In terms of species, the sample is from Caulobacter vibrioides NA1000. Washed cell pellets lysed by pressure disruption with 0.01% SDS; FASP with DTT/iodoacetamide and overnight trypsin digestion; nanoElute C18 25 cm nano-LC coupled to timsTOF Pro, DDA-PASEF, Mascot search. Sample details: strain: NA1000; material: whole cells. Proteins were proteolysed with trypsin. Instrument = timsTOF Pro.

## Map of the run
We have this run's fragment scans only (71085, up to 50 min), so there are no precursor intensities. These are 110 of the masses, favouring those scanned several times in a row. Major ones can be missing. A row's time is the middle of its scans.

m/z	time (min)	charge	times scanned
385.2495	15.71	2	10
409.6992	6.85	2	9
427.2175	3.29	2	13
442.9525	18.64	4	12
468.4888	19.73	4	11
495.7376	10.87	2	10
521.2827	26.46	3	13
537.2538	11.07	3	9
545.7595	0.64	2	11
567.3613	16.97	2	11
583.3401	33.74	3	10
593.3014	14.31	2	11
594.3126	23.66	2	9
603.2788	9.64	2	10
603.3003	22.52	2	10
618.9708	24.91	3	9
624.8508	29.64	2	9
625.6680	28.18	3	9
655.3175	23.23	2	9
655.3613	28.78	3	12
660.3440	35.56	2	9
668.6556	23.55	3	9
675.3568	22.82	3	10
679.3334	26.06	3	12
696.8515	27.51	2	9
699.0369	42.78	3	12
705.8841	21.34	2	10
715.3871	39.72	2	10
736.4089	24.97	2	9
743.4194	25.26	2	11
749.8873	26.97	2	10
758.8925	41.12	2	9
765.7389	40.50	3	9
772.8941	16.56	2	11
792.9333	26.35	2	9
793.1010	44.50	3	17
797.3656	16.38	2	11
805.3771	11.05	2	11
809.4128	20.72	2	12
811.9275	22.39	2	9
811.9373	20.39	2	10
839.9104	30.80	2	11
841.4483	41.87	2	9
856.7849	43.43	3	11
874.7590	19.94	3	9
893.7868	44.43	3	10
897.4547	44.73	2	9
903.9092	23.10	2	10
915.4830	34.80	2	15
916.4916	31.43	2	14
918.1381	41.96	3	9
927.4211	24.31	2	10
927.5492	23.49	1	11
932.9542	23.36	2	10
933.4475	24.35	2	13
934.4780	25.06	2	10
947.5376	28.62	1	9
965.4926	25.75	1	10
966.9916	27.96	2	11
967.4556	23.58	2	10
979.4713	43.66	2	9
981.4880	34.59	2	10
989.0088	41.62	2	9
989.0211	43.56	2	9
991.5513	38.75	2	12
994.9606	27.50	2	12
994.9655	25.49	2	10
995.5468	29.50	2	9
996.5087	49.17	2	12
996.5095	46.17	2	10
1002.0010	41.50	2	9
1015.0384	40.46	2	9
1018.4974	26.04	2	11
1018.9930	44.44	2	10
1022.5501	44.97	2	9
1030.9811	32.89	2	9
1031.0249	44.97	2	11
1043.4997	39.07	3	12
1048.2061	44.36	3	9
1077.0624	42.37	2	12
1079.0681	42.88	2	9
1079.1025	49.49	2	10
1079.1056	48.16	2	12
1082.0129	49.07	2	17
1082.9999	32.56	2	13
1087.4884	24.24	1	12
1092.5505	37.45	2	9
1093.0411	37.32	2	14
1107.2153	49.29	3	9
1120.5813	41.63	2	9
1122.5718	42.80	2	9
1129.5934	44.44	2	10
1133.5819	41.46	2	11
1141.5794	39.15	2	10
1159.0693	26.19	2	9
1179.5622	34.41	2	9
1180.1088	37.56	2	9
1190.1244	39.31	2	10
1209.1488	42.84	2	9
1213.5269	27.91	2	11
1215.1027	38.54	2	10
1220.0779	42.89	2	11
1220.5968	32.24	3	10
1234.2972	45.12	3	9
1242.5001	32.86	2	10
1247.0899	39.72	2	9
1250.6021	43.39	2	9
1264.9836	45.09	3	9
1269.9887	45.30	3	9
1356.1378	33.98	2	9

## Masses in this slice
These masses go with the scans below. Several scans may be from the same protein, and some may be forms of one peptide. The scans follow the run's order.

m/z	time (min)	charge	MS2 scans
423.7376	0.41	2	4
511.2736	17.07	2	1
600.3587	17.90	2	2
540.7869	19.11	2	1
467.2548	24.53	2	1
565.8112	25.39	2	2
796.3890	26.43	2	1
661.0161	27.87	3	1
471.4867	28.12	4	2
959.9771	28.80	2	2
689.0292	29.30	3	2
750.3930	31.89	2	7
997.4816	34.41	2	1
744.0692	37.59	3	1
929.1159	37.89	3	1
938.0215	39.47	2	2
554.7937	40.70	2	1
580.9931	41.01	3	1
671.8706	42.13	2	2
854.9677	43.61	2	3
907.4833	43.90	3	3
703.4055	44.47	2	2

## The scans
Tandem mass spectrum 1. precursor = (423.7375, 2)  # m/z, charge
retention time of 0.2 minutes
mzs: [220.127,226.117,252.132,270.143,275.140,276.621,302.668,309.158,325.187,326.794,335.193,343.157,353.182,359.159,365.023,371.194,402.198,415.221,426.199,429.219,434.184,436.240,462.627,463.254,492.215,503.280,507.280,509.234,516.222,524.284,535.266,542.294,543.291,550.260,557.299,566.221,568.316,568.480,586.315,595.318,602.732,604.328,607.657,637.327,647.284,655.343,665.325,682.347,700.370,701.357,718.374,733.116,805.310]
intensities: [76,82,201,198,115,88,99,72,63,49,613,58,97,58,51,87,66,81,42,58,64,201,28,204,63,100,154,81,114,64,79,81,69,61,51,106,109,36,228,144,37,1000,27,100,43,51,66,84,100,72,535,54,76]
Interpretation: KNPATTSK
P(correct): 0.99
What each peak is:
ion	m/z
b2-17	226.117
internal PAT-18	252.132
internal PAT	270.143
y6(2+)	302.668
y3	335.193
internal PATT	371.194
precursor-17(2+)	415.221
y4	436.240
y5	507.280
y6-18	586.315
b6-18	595.318
y6	604.328
b7-18	682.347
b7	700.370
y7-17	701.357
y7	718.374

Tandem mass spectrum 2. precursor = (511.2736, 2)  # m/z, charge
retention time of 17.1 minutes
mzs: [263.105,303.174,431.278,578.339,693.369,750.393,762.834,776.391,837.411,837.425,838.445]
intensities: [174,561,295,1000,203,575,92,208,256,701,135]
Interpretation: ALSGDFKQR
P(correct): 0.99
What each peak is:
ion	m/z
internal DF	263.105
y2	303.174
y3	431.278
y4	578.339
y5	693.369
y6	750.393
y7	837.425

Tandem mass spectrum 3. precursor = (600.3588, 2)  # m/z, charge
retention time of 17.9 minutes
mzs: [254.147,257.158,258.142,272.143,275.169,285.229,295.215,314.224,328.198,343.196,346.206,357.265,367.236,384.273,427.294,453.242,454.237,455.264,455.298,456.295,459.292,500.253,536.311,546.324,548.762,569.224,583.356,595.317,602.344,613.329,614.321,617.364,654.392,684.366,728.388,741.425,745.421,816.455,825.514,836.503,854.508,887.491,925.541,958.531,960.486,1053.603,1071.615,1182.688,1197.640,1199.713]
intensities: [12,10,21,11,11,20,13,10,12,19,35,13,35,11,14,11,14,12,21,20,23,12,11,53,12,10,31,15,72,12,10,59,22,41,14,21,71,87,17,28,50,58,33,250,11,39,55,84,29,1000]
Interpretation: KIAAAQASLAQK
P(correct): 0.99
What each peak is:
ion	m/z
y2-17	258.142
y2	275.169
a3	285.229
b3-18	295.215
y3-18	328.198
internal ASLA	343.196
y3	346.206
b4-17	367.236
b5	455.298
y4	459.292
y11(2+)	536.311
y5	546.324
b6	583.356
y6	617.364
b7	654.392
y7-17	728.388
b8	741.425
y7	745.421
y8	816.455
b9-18	836.503
b9	854.508
y9	887.491
b10	925.541
y10	958.531
b11	1053.603
y11	1071.615
precursor	1199.713

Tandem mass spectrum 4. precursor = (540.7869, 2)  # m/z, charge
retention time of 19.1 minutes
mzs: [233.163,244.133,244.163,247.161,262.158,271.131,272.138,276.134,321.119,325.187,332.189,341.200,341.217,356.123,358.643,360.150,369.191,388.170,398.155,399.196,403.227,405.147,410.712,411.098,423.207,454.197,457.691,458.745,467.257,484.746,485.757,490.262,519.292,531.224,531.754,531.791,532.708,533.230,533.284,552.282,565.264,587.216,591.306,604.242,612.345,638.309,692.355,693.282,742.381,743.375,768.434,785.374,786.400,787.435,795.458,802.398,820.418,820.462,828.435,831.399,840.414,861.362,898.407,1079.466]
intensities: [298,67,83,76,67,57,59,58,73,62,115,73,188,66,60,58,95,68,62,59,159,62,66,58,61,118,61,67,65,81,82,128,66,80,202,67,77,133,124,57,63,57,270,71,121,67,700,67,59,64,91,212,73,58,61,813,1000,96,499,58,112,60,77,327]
Interpretation: FLQTTSAANK
P(correct): 0.99
What each peak is:
ion	m/z
a2	233.163
y2-17	244.133
y3	332.189
y4	403.227
y8(2+)	410.712
y9-17(2+)	458.745
y9(2+)	467.257
b4	490.262
precursor-18(2+)	531.791
b5	591.306
y7	692.355
b8-18	802.398
b8	820.418

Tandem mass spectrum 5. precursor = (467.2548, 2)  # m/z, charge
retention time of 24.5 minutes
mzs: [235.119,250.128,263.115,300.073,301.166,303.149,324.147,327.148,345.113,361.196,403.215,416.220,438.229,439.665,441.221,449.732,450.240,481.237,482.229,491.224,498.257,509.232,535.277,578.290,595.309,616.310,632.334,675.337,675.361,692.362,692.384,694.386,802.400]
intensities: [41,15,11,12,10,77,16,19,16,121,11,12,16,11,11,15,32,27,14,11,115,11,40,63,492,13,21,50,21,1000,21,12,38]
Interpretation: LQPPHWR
P(correct): 0.99
What each peak is:
ion	m/z
internal PH	235.119
internal HW	324.147
y2	361.196
y3-17	481.237
y3	498.257
y4-17	578.290
y4	595.309
y5-17	675.337
y5	692.362

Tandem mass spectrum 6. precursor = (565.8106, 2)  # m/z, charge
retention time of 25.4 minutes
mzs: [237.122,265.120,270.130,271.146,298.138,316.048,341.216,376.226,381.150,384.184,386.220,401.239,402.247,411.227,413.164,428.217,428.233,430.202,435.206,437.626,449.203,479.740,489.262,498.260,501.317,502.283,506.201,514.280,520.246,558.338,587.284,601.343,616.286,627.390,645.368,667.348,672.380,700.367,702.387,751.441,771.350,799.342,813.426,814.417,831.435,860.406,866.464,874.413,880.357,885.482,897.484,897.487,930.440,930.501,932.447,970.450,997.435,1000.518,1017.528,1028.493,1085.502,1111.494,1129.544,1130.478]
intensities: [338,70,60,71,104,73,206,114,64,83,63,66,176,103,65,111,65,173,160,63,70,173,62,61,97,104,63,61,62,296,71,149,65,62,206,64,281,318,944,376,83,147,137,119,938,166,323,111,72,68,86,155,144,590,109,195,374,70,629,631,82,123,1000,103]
Interpretation: ISVEGSGVQVR
P(correct): 0.99
What each peak is:
ion	m/z
y3	402.247
b4-18	411.227
y4	501.317
y5	558.338
y6	645.368
y7	702.387
y8-18	813.426
y8-17	814.417
y8	831.435
y9	930.501
y10-17	1000.518
y10	1017.528

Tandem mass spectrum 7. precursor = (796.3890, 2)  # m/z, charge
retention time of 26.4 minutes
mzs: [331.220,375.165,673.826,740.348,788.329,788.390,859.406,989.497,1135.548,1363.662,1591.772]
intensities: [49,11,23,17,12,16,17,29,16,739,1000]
Interpretation: IDPNYLATEEDRR
P(correct): 0.90
What each peak is:
ion	m/z
y2	331.220
internal PNY	375.165
y11-17(2+)	673.826
y7-17	859.406
y8	989.497
y9-17	1135.548
y11	1363.662
precursor	1591.772

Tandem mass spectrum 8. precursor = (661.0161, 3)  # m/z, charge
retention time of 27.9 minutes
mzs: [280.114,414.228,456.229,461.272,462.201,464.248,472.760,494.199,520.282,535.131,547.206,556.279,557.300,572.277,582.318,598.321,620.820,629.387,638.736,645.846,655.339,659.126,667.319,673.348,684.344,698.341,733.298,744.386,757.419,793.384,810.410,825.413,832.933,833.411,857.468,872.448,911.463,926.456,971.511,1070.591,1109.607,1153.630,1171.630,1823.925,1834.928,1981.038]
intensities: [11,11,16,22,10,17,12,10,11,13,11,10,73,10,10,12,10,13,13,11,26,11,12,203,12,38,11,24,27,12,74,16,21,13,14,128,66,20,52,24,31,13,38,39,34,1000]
Interpretation: RTEGIVTDVVTHPDGSVAK
P(correct): 0.99
What each peak is:
ion	m/z
y9(2+)	456.229
y5	461.272
b5	557.300
b12-18(2+)	645.846
precursor-17(3+)	655.339
y7	673.348
b7	757.419
y8-17	793.384
y8	810.410
b8	872.448
y9	911.463
b9	971.511
b10	1070.591
y11	1109.607
b11-18	1153.630
b11	1171.630
b18	1834.928
precursor	1981.038

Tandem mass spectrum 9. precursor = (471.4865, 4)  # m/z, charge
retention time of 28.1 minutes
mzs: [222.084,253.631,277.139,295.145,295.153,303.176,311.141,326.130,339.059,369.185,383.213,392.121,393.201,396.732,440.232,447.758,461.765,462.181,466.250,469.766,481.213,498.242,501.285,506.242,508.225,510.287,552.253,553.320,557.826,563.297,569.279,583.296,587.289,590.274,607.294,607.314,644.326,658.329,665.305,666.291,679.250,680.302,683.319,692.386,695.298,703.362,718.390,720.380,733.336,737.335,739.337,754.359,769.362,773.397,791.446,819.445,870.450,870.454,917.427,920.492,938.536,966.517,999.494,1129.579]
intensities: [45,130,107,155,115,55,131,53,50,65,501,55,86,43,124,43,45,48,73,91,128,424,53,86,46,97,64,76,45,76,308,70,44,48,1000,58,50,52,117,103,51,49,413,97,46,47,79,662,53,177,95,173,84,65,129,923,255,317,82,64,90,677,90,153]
Interpretation: THRPDIVFYANADAHR
P(correct): 0.50
Next best: THRPDLVFYANADAHR (confidence 0.50)
The sequence fits with Ile and with Leu.
What each peak is, assuming the first:
ion	m/z
b5-18(2+)	295.145
y2-17	295.153
internal FY	311.141
internal RPD	369.185
y3	383.213
y4-17	481.213
y4	498.242
y5-17	552.253
y5	569.279
b5-17	590.274
b5	607.294
y6-18	665.305
y6-17	666.291
y6	683.319
a6	692.386
b6	720.380
y7-17	737.335
y7	754.359
b7	819.445
y8	917.427
b8	966.517
b9	1129.579

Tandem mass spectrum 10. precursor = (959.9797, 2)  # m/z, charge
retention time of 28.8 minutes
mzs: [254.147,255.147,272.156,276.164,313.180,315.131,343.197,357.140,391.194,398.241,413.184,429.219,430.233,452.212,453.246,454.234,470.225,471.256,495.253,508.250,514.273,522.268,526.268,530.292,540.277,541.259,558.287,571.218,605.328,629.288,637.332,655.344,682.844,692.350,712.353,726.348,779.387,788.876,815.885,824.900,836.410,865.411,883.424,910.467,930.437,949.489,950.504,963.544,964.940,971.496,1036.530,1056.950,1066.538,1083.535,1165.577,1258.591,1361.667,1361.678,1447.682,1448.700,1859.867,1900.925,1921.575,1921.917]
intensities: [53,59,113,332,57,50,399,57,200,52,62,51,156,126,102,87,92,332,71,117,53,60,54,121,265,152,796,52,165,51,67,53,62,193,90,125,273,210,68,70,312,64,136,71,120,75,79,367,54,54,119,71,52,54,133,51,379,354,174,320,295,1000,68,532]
Interpretation: GTLAQSPGGNSLGSSTLDTR
P(correct): 0.99
What each peak is:
ion	m/z
b3-18	254.147
b3	272.156
y2	276.164
b4	343.197
y3	391.194
b5-18	453.246
b5-17	454.234
b5	471.256
a6	530.292
b6-18	540.277
b6-17	541.259
b6	558.287
y5	605.328
b7-18	637.332
b7	655.344
y6	692.350
b8	712.353
y7	779.387
y16(2+)	788.876
y17-17(2+)	815.885
y8	836.410
b10-18	865.411
b10	883.424
y9	949.489
y10	1036.530
b12	1083.535
y14	1361.667
y15	1448.700

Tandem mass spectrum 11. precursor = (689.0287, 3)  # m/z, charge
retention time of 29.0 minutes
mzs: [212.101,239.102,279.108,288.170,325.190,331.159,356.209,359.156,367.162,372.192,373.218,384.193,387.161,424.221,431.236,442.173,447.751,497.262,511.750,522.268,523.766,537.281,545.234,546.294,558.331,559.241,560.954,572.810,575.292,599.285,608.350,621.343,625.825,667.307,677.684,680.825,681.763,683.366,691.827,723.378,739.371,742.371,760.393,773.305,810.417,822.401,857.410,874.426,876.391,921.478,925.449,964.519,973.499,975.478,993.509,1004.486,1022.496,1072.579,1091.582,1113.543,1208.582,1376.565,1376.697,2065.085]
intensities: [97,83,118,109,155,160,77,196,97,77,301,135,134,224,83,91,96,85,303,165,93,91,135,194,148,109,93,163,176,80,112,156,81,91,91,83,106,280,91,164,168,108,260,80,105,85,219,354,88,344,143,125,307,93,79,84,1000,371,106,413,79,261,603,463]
Interpretation: no reliable match
Part of the spectrum fits: EAALHVSNVAVVDSNGKPTR, 3+, precursor 688.70. Ions: y3 373.218, b5 522.268, b9 921.478, y10 1072.579, b11 1091.582

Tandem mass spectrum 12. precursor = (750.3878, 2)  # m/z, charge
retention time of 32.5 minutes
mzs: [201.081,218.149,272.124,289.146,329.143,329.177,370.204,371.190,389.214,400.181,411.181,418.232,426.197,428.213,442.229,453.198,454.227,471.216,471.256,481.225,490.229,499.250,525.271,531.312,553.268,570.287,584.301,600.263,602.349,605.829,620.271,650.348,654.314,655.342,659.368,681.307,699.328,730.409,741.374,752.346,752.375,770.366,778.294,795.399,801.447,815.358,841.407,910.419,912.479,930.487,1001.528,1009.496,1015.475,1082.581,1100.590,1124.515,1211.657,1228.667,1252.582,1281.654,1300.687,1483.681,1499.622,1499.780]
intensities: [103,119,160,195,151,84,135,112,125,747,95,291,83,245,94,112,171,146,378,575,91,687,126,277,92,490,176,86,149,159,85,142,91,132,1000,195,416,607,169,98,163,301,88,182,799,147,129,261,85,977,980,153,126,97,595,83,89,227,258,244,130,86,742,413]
Interpretation: AEAQVAEAAGALAEAK
P(correct): 0.99
What each peak is:
ion	m/z
y2	218.149
b3	272.124
internal EAQ	329.143
y3-18	329.177
internal VAEA	371.190
b4	400.181
y4	418.232
internal EAQV	428.213
a5	471.256
b5	499.250
y5	531.312
b6-17	553.268
b6	570.287
y6	602.349
y13-18(2+)	605.829
y14(2+)	650.348
y7	659.368
b7	699.328
y8	730.409
precursor-18(2+)	741.374
b8-18	752.346
b8	770.366
y9	801.447
b9	841.407
y10-18	912.479
y10	930.487
y11	1001.528
y12-18	1082.581
y12	1100.590
y13	1228.667

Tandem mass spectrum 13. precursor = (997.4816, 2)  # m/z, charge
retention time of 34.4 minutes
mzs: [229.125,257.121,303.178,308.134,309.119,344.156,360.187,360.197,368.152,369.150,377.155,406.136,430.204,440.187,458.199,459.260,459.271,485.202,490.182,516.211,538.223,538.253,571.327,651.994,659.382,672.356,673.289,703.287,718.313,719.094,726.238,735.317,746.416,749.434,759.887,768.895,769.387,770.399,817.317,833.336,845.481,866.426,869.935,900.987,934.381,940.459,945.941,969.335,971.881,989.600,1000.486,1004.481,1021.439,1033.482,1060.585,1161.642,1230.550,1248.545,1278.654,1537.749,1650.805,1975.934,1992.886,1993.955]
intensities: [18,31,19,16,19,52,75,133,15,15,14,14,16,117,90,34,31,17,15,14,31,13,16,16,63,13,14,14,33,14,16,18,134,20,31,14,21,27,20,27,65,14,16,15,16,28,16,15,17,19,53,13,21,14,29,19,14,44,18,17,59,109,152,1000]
Interpretation: NAASNPYDTSQVSSLVGGAR
P(correct): 0.99
What each peak is:
ion	m/z
b3	257.121
y3	303.178
b4	344.156
y4	360.197
a5	430.204
b5-18	440.187
b5	458.199
y5	459.271
b6-17	538.223
y7	659.382
b7	718.313
y8	746.416
y15-18(2+)	759.887
y15(2+)	768.895
b8	833.336
y9	845.481
b9	934.381
y19(2+)	940.459
b10	1021.439
y11	1060.585
y12	1161.642
b12-18	1230.550
b12	1248.545
y16	1650.805
precursor	1993.955

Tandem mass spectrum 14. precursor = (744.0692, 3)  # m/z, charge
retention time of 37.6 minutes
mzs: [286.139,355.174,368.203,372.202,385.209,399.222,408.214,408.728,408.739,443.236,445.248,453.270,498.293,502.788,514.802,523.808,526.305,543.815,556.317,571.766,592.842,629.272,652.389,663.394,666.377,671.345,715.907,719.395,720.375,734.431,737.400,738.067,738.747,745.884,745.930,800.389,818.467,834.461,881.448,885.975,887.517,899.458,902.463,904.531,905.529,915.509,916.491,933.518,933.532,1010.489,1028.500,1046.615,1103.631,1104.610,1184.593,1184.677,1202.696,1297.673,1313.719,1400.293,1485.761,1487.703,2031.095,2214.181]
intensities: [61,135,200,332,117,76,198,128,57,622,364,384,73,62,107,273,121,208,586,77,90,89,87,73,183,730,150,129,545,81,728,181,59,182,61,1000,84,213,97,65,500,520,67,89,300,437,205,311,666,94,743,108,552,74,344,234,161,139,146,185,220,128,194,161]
Interpretation: QAAVRPNPVIGVEVEDLAGT[Dehydrated]GR
P(correct): 0.85
What each peak is:
ion	m/z
internal GVE	286.139
y4-17	355.174
internal RPN	368.203
y4	372.202
internal GVEV	385.209
internal IGVE	399.222
b8-18(2+)	408.728
y5	443.236
b10-18(2+)	514.802
b10(2+)	523.808
b5	526.305
y6	556.317
b12-18(2+)	592.842
b13(2+)	666.377
y7	671.345
b14(2+)	715.907
b7-18	719.395
b7-17	720.375
b7	737.400
precursor-18(3+)	738.067
y8	800.389
b8	834.461
y9-18	881.448
b17-17(2+)	885.975
y9	899.458
a9	905.529
b9-18	915.509
b9-17	916.491
b9	933.532
y10-18	1010.489
y10	1028.500
b10	1046.615
b11	1103.631
y12	1184.593
b12-18	1184.677
b12	1202.696
y13	1297.673
b13-18	1313.719
y20	2031.095

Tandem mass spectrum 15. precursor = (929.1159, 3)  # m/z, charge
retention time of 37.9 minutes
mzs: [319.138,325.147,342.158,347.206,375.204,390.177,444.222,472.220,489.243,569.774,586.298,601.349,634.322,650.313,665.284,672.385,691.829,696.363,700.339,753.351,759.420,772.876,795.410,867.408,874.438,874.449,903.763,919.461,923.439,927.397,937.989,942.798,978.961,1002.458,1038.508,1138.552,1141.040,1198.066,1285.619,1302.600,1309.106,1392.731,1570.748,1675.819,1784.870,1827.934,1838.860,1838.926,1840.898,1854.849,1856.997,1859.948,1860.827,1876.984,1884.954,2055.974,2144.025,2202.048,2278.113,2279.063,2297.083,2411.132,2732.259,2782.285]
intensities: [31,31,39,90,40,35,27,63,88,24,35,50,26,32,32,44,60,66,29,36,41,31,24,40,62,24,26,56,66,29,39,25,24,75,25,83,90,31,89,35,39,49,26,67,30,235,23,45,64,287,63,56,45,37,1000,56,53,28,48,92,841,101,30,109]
Interpretation: AVGFNPGSTNGPAAGTTFTYDSAGHFLK
P(correct): 0.90
What each peak is:
ion	m/z
internal GFN	319.138
internal GHF	342.158
a4	347.206
b4	375.204
b5-17	472.220
b5	489.243
y10(2+)	569.774
b6	586.298
y5	601.349
y6	672.385
y7	759.420
y14(2+)	772.876
y8	874.438
precursor-17(3+)	923.439
b11	1002.458
y10	1138.552
y11	1285.619
y18	1840.898
y20	2055.974
y23-18	2279.063
y23	2297.083
y24	2411.132

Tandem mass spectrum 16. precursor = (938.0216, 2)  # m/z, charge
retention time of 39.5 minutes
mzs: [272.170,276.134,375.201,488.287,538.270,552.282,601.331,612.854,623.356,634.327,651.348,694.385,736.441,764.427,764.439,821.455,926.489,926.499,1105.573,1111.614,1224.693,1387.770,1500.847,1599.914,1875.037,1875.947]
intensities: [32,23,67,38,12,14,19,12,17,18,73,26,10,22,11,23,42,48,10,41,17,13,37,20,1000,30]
Interpretation: FQVLYLGKPVESLEPR
P(correct): 0.99
What each peak is:
ion	m/z
y2	272.170
b2	276.134
b3	375.201
b4	488.287
y5	601.331
y11(2+)	612.854
a5	623.356
b5-17	634.327
b5	651.348
y12(2+)	694.385
a6	736.441
b6	764.439
b7	821.455
y8	926.499
y10	1111.614
y11	1224.693
y12	1387.770
y13	1500.847
y14	1599.914
precursor	1875.037

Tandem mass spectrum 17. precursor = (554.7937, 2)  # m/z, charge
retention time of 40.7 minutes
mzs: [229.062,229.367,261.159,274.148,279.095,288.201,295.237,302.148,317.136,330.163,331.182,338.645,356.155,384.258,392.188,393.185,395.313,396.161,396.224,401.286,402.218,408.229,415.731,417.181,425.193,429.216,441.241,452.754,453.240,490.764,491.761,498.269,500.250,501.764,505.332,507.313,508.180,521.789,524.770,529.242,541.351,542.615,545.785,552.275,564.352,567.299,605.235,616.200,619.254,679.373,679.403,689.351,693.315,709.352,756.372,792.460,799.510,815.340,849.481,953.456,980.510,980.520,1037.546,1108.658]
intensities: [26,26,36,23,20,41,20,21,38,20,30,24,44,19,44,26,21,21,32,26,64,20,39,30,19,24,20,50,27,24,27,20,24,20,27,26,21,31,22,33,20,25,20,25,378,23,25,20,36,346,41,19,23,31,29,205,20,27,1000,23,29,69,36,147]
Interpretation: AGMGLDYLLR
P(correct): 0.99
What each peak is:
ion	m/z
internal DY	279.095
y2	288.201
y5-18(2+)	331.182
y3-17	384.258
y3	401.286
internal MGLD	417.181
y8(2+)	490.764
precursor-18(2+)	545.785
y4	564.352
y5	679.373
y6	792.460
y7	849.481
y8	980.520
y9	1037.546

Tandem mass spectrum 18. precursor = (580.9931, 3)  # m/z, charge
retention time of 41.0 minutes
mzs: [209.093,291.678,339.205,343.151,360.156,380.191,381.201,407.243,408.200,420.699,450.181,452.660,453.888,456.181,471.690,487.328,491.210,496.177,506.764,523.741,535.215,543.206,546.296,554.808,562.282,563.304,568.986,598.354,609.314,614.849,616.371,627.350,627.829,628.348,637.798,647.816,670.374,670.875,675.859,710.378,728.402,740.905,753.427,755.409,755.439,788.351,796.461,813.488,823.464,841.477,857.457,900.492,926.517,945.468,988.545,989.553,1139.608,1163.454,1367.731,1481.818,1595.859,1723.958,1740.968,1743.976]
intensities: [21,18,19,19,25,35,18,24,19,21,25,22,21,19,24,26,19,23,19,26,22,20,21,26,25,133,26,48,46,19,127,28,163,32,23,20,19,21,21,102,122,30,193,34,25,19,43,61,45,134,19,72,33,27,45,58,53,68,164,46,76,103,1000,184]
Interpretation: ELRDITLFHELLNK
P(correct): 0.99
What each peak is:
ion	m/z
internal HEL	380.191
y4	487.328
b9(2+)	563.304
y5-18	598.354
y5	616.371
b5	627.350
b10(2+)	627.829
b11-17(2+)	675.859
b6-18	710.378
b6	728.402
b12(2+)	740.905
y6	753.427
a7	813.488
b7-18	823.464
b7	841.477
y7	900.492
b8	988.545
b11	1367.731
y12-17	1481.818
precursor	1740.968

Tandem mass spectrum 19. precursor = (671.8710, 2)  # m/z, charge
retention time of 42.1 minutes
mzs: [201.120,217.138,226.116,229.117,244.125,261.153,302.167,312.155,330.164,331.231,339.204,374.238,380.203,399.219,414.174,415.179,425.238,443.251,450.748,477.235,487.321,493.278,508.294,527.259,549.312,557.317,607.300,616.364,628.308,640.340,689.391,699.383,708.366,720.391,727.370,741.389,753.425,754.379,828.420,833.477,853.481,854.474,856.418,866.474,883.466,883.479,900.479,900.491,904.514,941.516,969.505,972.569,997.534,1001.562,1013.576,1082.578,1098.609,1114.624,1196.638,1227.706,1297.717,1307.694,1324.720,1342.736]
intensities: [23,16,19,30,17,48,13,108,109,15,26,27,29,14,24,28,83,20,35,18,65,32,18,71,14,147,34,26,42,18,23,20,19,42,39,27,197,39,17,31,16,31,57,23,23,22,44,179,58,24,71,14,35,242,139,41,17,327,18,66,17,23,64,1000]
Relative to scan 18, the neutral mass is about 398.23 Da lighter. Shared peaks include that scan's y4, y5, y6 and y7. Shifted by that mass: that scan's b5 to 229.117 (b2 here), b6 to 330.164 (b3 here), b7 to 443.251 (b4 here), b11 to 969.505 (b8 here).
Interpretation: DITLFHELLNK
P(correct): 0.99
What each peak is:
ion	m/z
a2	201.120
b2	229.117
y2-17	244.125
y2	261.153
a3	302.167
b3-18	312.155
b3	330.164
y3	374.238
internal FHE	414.174
b4-18	425.238
b4	443.251
y7(2+)	450.748
y4	487.321
internal HELL	493.278
internal LFHE	527.259
y5	616.364
a6	699.383
b6	727.370
y6	753.425
a7	828.420
b7	856.418
y7-17	883.466
y7	900.491
b8	969.505
y8	1013.576
b9	1082.578
y9	1114.624
b10	1196.638
y10	1227.706
precursor	1342.736

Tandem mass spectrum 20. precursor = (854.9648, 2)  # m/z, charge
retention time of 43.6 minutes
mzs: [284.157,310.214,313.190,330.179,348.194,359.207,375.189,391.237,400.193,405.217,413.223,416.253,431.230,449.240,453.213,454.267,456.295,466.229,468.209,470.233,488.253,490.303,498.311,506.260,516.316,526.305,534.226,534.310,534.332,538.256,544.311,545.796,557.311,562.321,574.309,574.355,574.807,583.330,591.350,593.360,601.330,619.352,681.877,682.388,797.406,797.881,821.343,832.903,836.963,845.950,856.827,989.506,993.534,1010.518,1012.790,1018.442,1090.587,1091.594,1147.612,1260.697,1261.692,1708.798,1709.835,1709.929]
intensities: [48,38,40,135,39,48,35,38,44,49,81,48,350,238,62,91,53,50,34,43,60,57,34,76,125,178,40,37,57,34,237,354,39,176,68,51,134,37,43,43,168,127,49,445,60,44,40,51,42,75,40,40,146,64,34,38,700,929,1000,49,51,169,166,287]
Interpretation: FSLTIGPPVDPEALPR
P(correct): 0.99
What each peak is:
ion	m/z
b3-18	330.179
b3	348.194
b4-18	431.230
b4	449.240
y4	456.295
internal PPVDP	506.260
a5	534.332
b5-18	544.311
y10(2+)	545.796
b5	562.321
y11(2+)	574.309
a6	591.350
b6-18	601.330
b6	619.352
y6	682.388
y7	797.406
precursor-18(2+)	845.950
y9	993.534
y10	1090.587
y10 iso1	1091.594
y11	1147.612
y12	1260.697
y12 iso1	1261.692

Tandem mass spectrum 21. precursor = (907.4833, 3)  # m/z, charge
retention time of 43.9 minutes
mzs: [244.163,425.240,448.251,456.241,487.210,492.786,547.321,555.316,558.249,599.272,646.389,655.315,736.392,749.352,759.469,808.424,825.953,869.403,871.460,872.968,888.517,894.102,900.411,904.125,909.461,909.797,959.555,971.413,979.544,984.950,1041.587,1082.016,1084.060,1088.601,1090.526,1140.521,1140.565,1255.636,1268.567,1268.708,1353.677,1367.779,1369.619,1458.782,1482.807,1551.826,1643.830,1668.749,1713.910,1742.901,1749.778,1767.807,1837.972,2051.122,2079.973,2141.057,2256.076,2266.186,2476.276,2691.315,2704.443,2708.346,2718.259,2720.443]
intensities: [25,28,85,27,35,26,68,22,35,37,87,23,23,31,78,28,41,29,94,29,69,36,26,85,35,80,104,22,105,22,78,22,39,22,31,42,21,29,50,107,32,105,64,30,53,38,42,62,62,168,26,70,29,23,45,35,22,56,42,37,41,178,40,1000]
Interpretation: LIAHDLHALGINVDC[Carbamidomethyl]VPVLDVPDPK
P(correct): 0.90
What each peak is:
ion	m/z
y2	244.163
y4	456.241
b9(2+)	492.786
y5	555.316
y22(3+)	808.424
b16(2+)	871.460
y9	979.544
b10	1041.587
b12	1268.708
y12	1353.677
b13	1367.779
b14	1482.807
b19	2051.122
y23-18	2476.276
precursor	2720.443

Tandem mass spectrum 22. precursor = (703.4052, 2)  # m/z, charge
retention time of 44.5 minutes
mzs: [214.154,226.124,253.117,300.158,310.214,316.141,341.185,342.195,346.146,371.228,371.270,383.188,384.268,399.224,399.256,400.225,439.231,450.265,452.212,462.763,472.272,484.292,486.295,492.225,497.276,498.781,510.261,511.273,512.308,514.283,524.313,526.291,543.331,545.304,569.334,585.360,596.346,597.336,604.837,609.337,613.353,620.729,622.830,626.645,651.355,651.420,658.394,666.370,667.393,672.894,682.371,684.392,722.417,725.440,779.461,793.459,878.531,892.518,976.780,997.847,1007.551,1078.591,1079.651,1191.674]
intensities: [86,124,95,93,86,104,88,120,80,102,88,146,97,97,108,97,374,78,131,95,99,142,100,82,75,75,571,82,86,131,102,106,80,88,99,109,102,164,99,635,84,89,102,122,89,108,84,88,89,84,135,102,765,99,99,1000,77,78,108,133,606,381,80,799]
Interpretation: LTLADVALVAYTR
P(correct): 0.99
What each peak is:
ion	m/z
b3-18	310.214
internal LADV	399.224
b4	399.256
y3	439.231
a5	486.295
y4	510.261
b5	514.283
a6	585.360
y11(2+)	596.346
y5	609.337
b6	613.353
b7-18	666.370
b7	684.392
y6	722.417
b8-18	779.461
y7	793.459
b9-18	878.531
y8	892.518
y9	1007.551
y10	1078.591
y11	1191.674

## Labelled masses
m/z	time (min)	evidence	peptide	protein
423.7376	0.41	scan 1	KNPATTSK	beta-N-acetylhexosaminidase (A0A0H3C9G9)
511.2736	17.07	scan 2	ALSGDFKQR	beta-N-acetylhexosaminidase (A0A0H3C9G9)
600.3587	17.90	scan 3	KIAAAQASLAQK	Cobalt-zinc-cadmium resistance protein czcC (A0A0H3CAK6)
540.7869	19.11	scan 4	FLQTTSAANK	TonB-dependent receptor (A0A0H3C7W6)
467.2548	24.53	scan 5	LQPPHWR	beta-N-acetylhexosaminidase (A0A0H3C9G9)
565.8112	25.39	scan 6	ISVEGSGVQVR	TonB-dependent receptor (A0A0H3C7W6)
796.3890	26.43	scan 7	IDPNYLATEEDRR	GMC family oxidoreductase (A0A0H3C713)
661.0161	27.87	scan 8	RTEGIVTDVVTHPDGSVAK	Tryptophan halogenase superfamily protein (A0A0H3C756)
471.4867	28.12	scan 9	THRPDIVFYANADAHR (I or L uncertain)	Lysophospholipid acyltransferase (A0A0H3CCR3)
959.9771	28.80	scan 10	GTLAQSPGGNSLGSSTLDTR	TonB-dependent receptor (A0A0H3C7W6)
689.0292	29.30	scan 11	not assigned	-
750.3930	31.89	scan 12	AEAQVAEAAGALAEAK	Cobalt-zinc-cadmium resistance protein czcC (A0A0H3CAK6)
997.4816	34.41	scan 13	NAASNPYDTSQVSSLVGGAR	TonB-dependent receptor (A0A0H3C7W6)
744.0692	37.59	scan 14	QAAVRPNPVIGVEVEDLAGT[Dehydrated]GR	Cobalt-zinc-cadmium resistance protein czcC (A0A0H3CAK6)
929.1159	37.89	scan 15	AVGFNPGSTNGPAAGTTFTYDSAGHFLK	TonB-dependent receptor (A0A0H3C7W6)
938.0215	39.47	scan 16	FQVLYLGKPVESLEPR	Glutathione S-transferase (A0A0H3C5T7)
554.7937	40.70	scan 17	AGMGLDYLLR	GMC family oxidoreductase (A0A0H3C713)
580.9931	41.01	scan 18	ELRDITLFHELLNK	Lysophospholipid acyltransferase (A0A0H3CCR3)
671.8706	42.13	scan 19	DITLFHELLNK	Lysophospholipid acyltransferase (A0A0H3CCR3)
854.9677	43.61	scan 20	FSLTIGPPVDPEALPR	Lysophospholipid acyltransferase (A0A0H3CCR3)
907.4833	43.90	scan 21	LIAHDLHALGINVDC[Carbamidomethyl]VPVLDVPDPK	beta-N-acetylhexosaminidase (A0A0H3C9G9)
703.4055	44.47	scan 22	LTLADVALVAYTR	Glutathione S-transferase (A0A0H3C5T7)

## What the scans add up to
- Scans 1, 2, 5 and 21: 4 peptides of beta-N-acetylhexosaminidase (CCNA_02085, A0A0H3C9G9). These scans cover residues 79-85, 114-138, 232-239 and 265-273 of its 345 residues.
- Scans 3, 12 and 14: 3 peptides of Cobalt-zinc-cadmium resistance protein czcC (CCNA_02471, A0A0H3CAK6). These scans cover residues 64-85, 185-200 and 328-339 of its 421 residues.
- Scans 4, 6, 10, 13 and 15: 5 peptides of TonB-dependent receptor (CCNA_00827, A0A0H3C7W6). These scans cover residues 107-117, 307-354, 839-858 and 894-903 of its 975 residues.
- Scans 7 and 17: 2 peptides of GMC family oxidoreductase (CCNA_01337, A0A0H3C713). These scans cover residues 326-335 and 412-424 of its 540 residues.
- Scans 9, 18, 19 and 20: 4 peptides of Lysophospholipid acyltransferase (CCNA_03647, A0A0H3CCR3). These scans cover residues 117-132, 232-245 and 250-265 of its 291 residues.
- Scans 16 and 22: 2 peptides of Glutathione S-transferase (CCNA_01182, A0A0H3C5T7). These scans cover residues 114-129 and 156-168 of its 197 residues.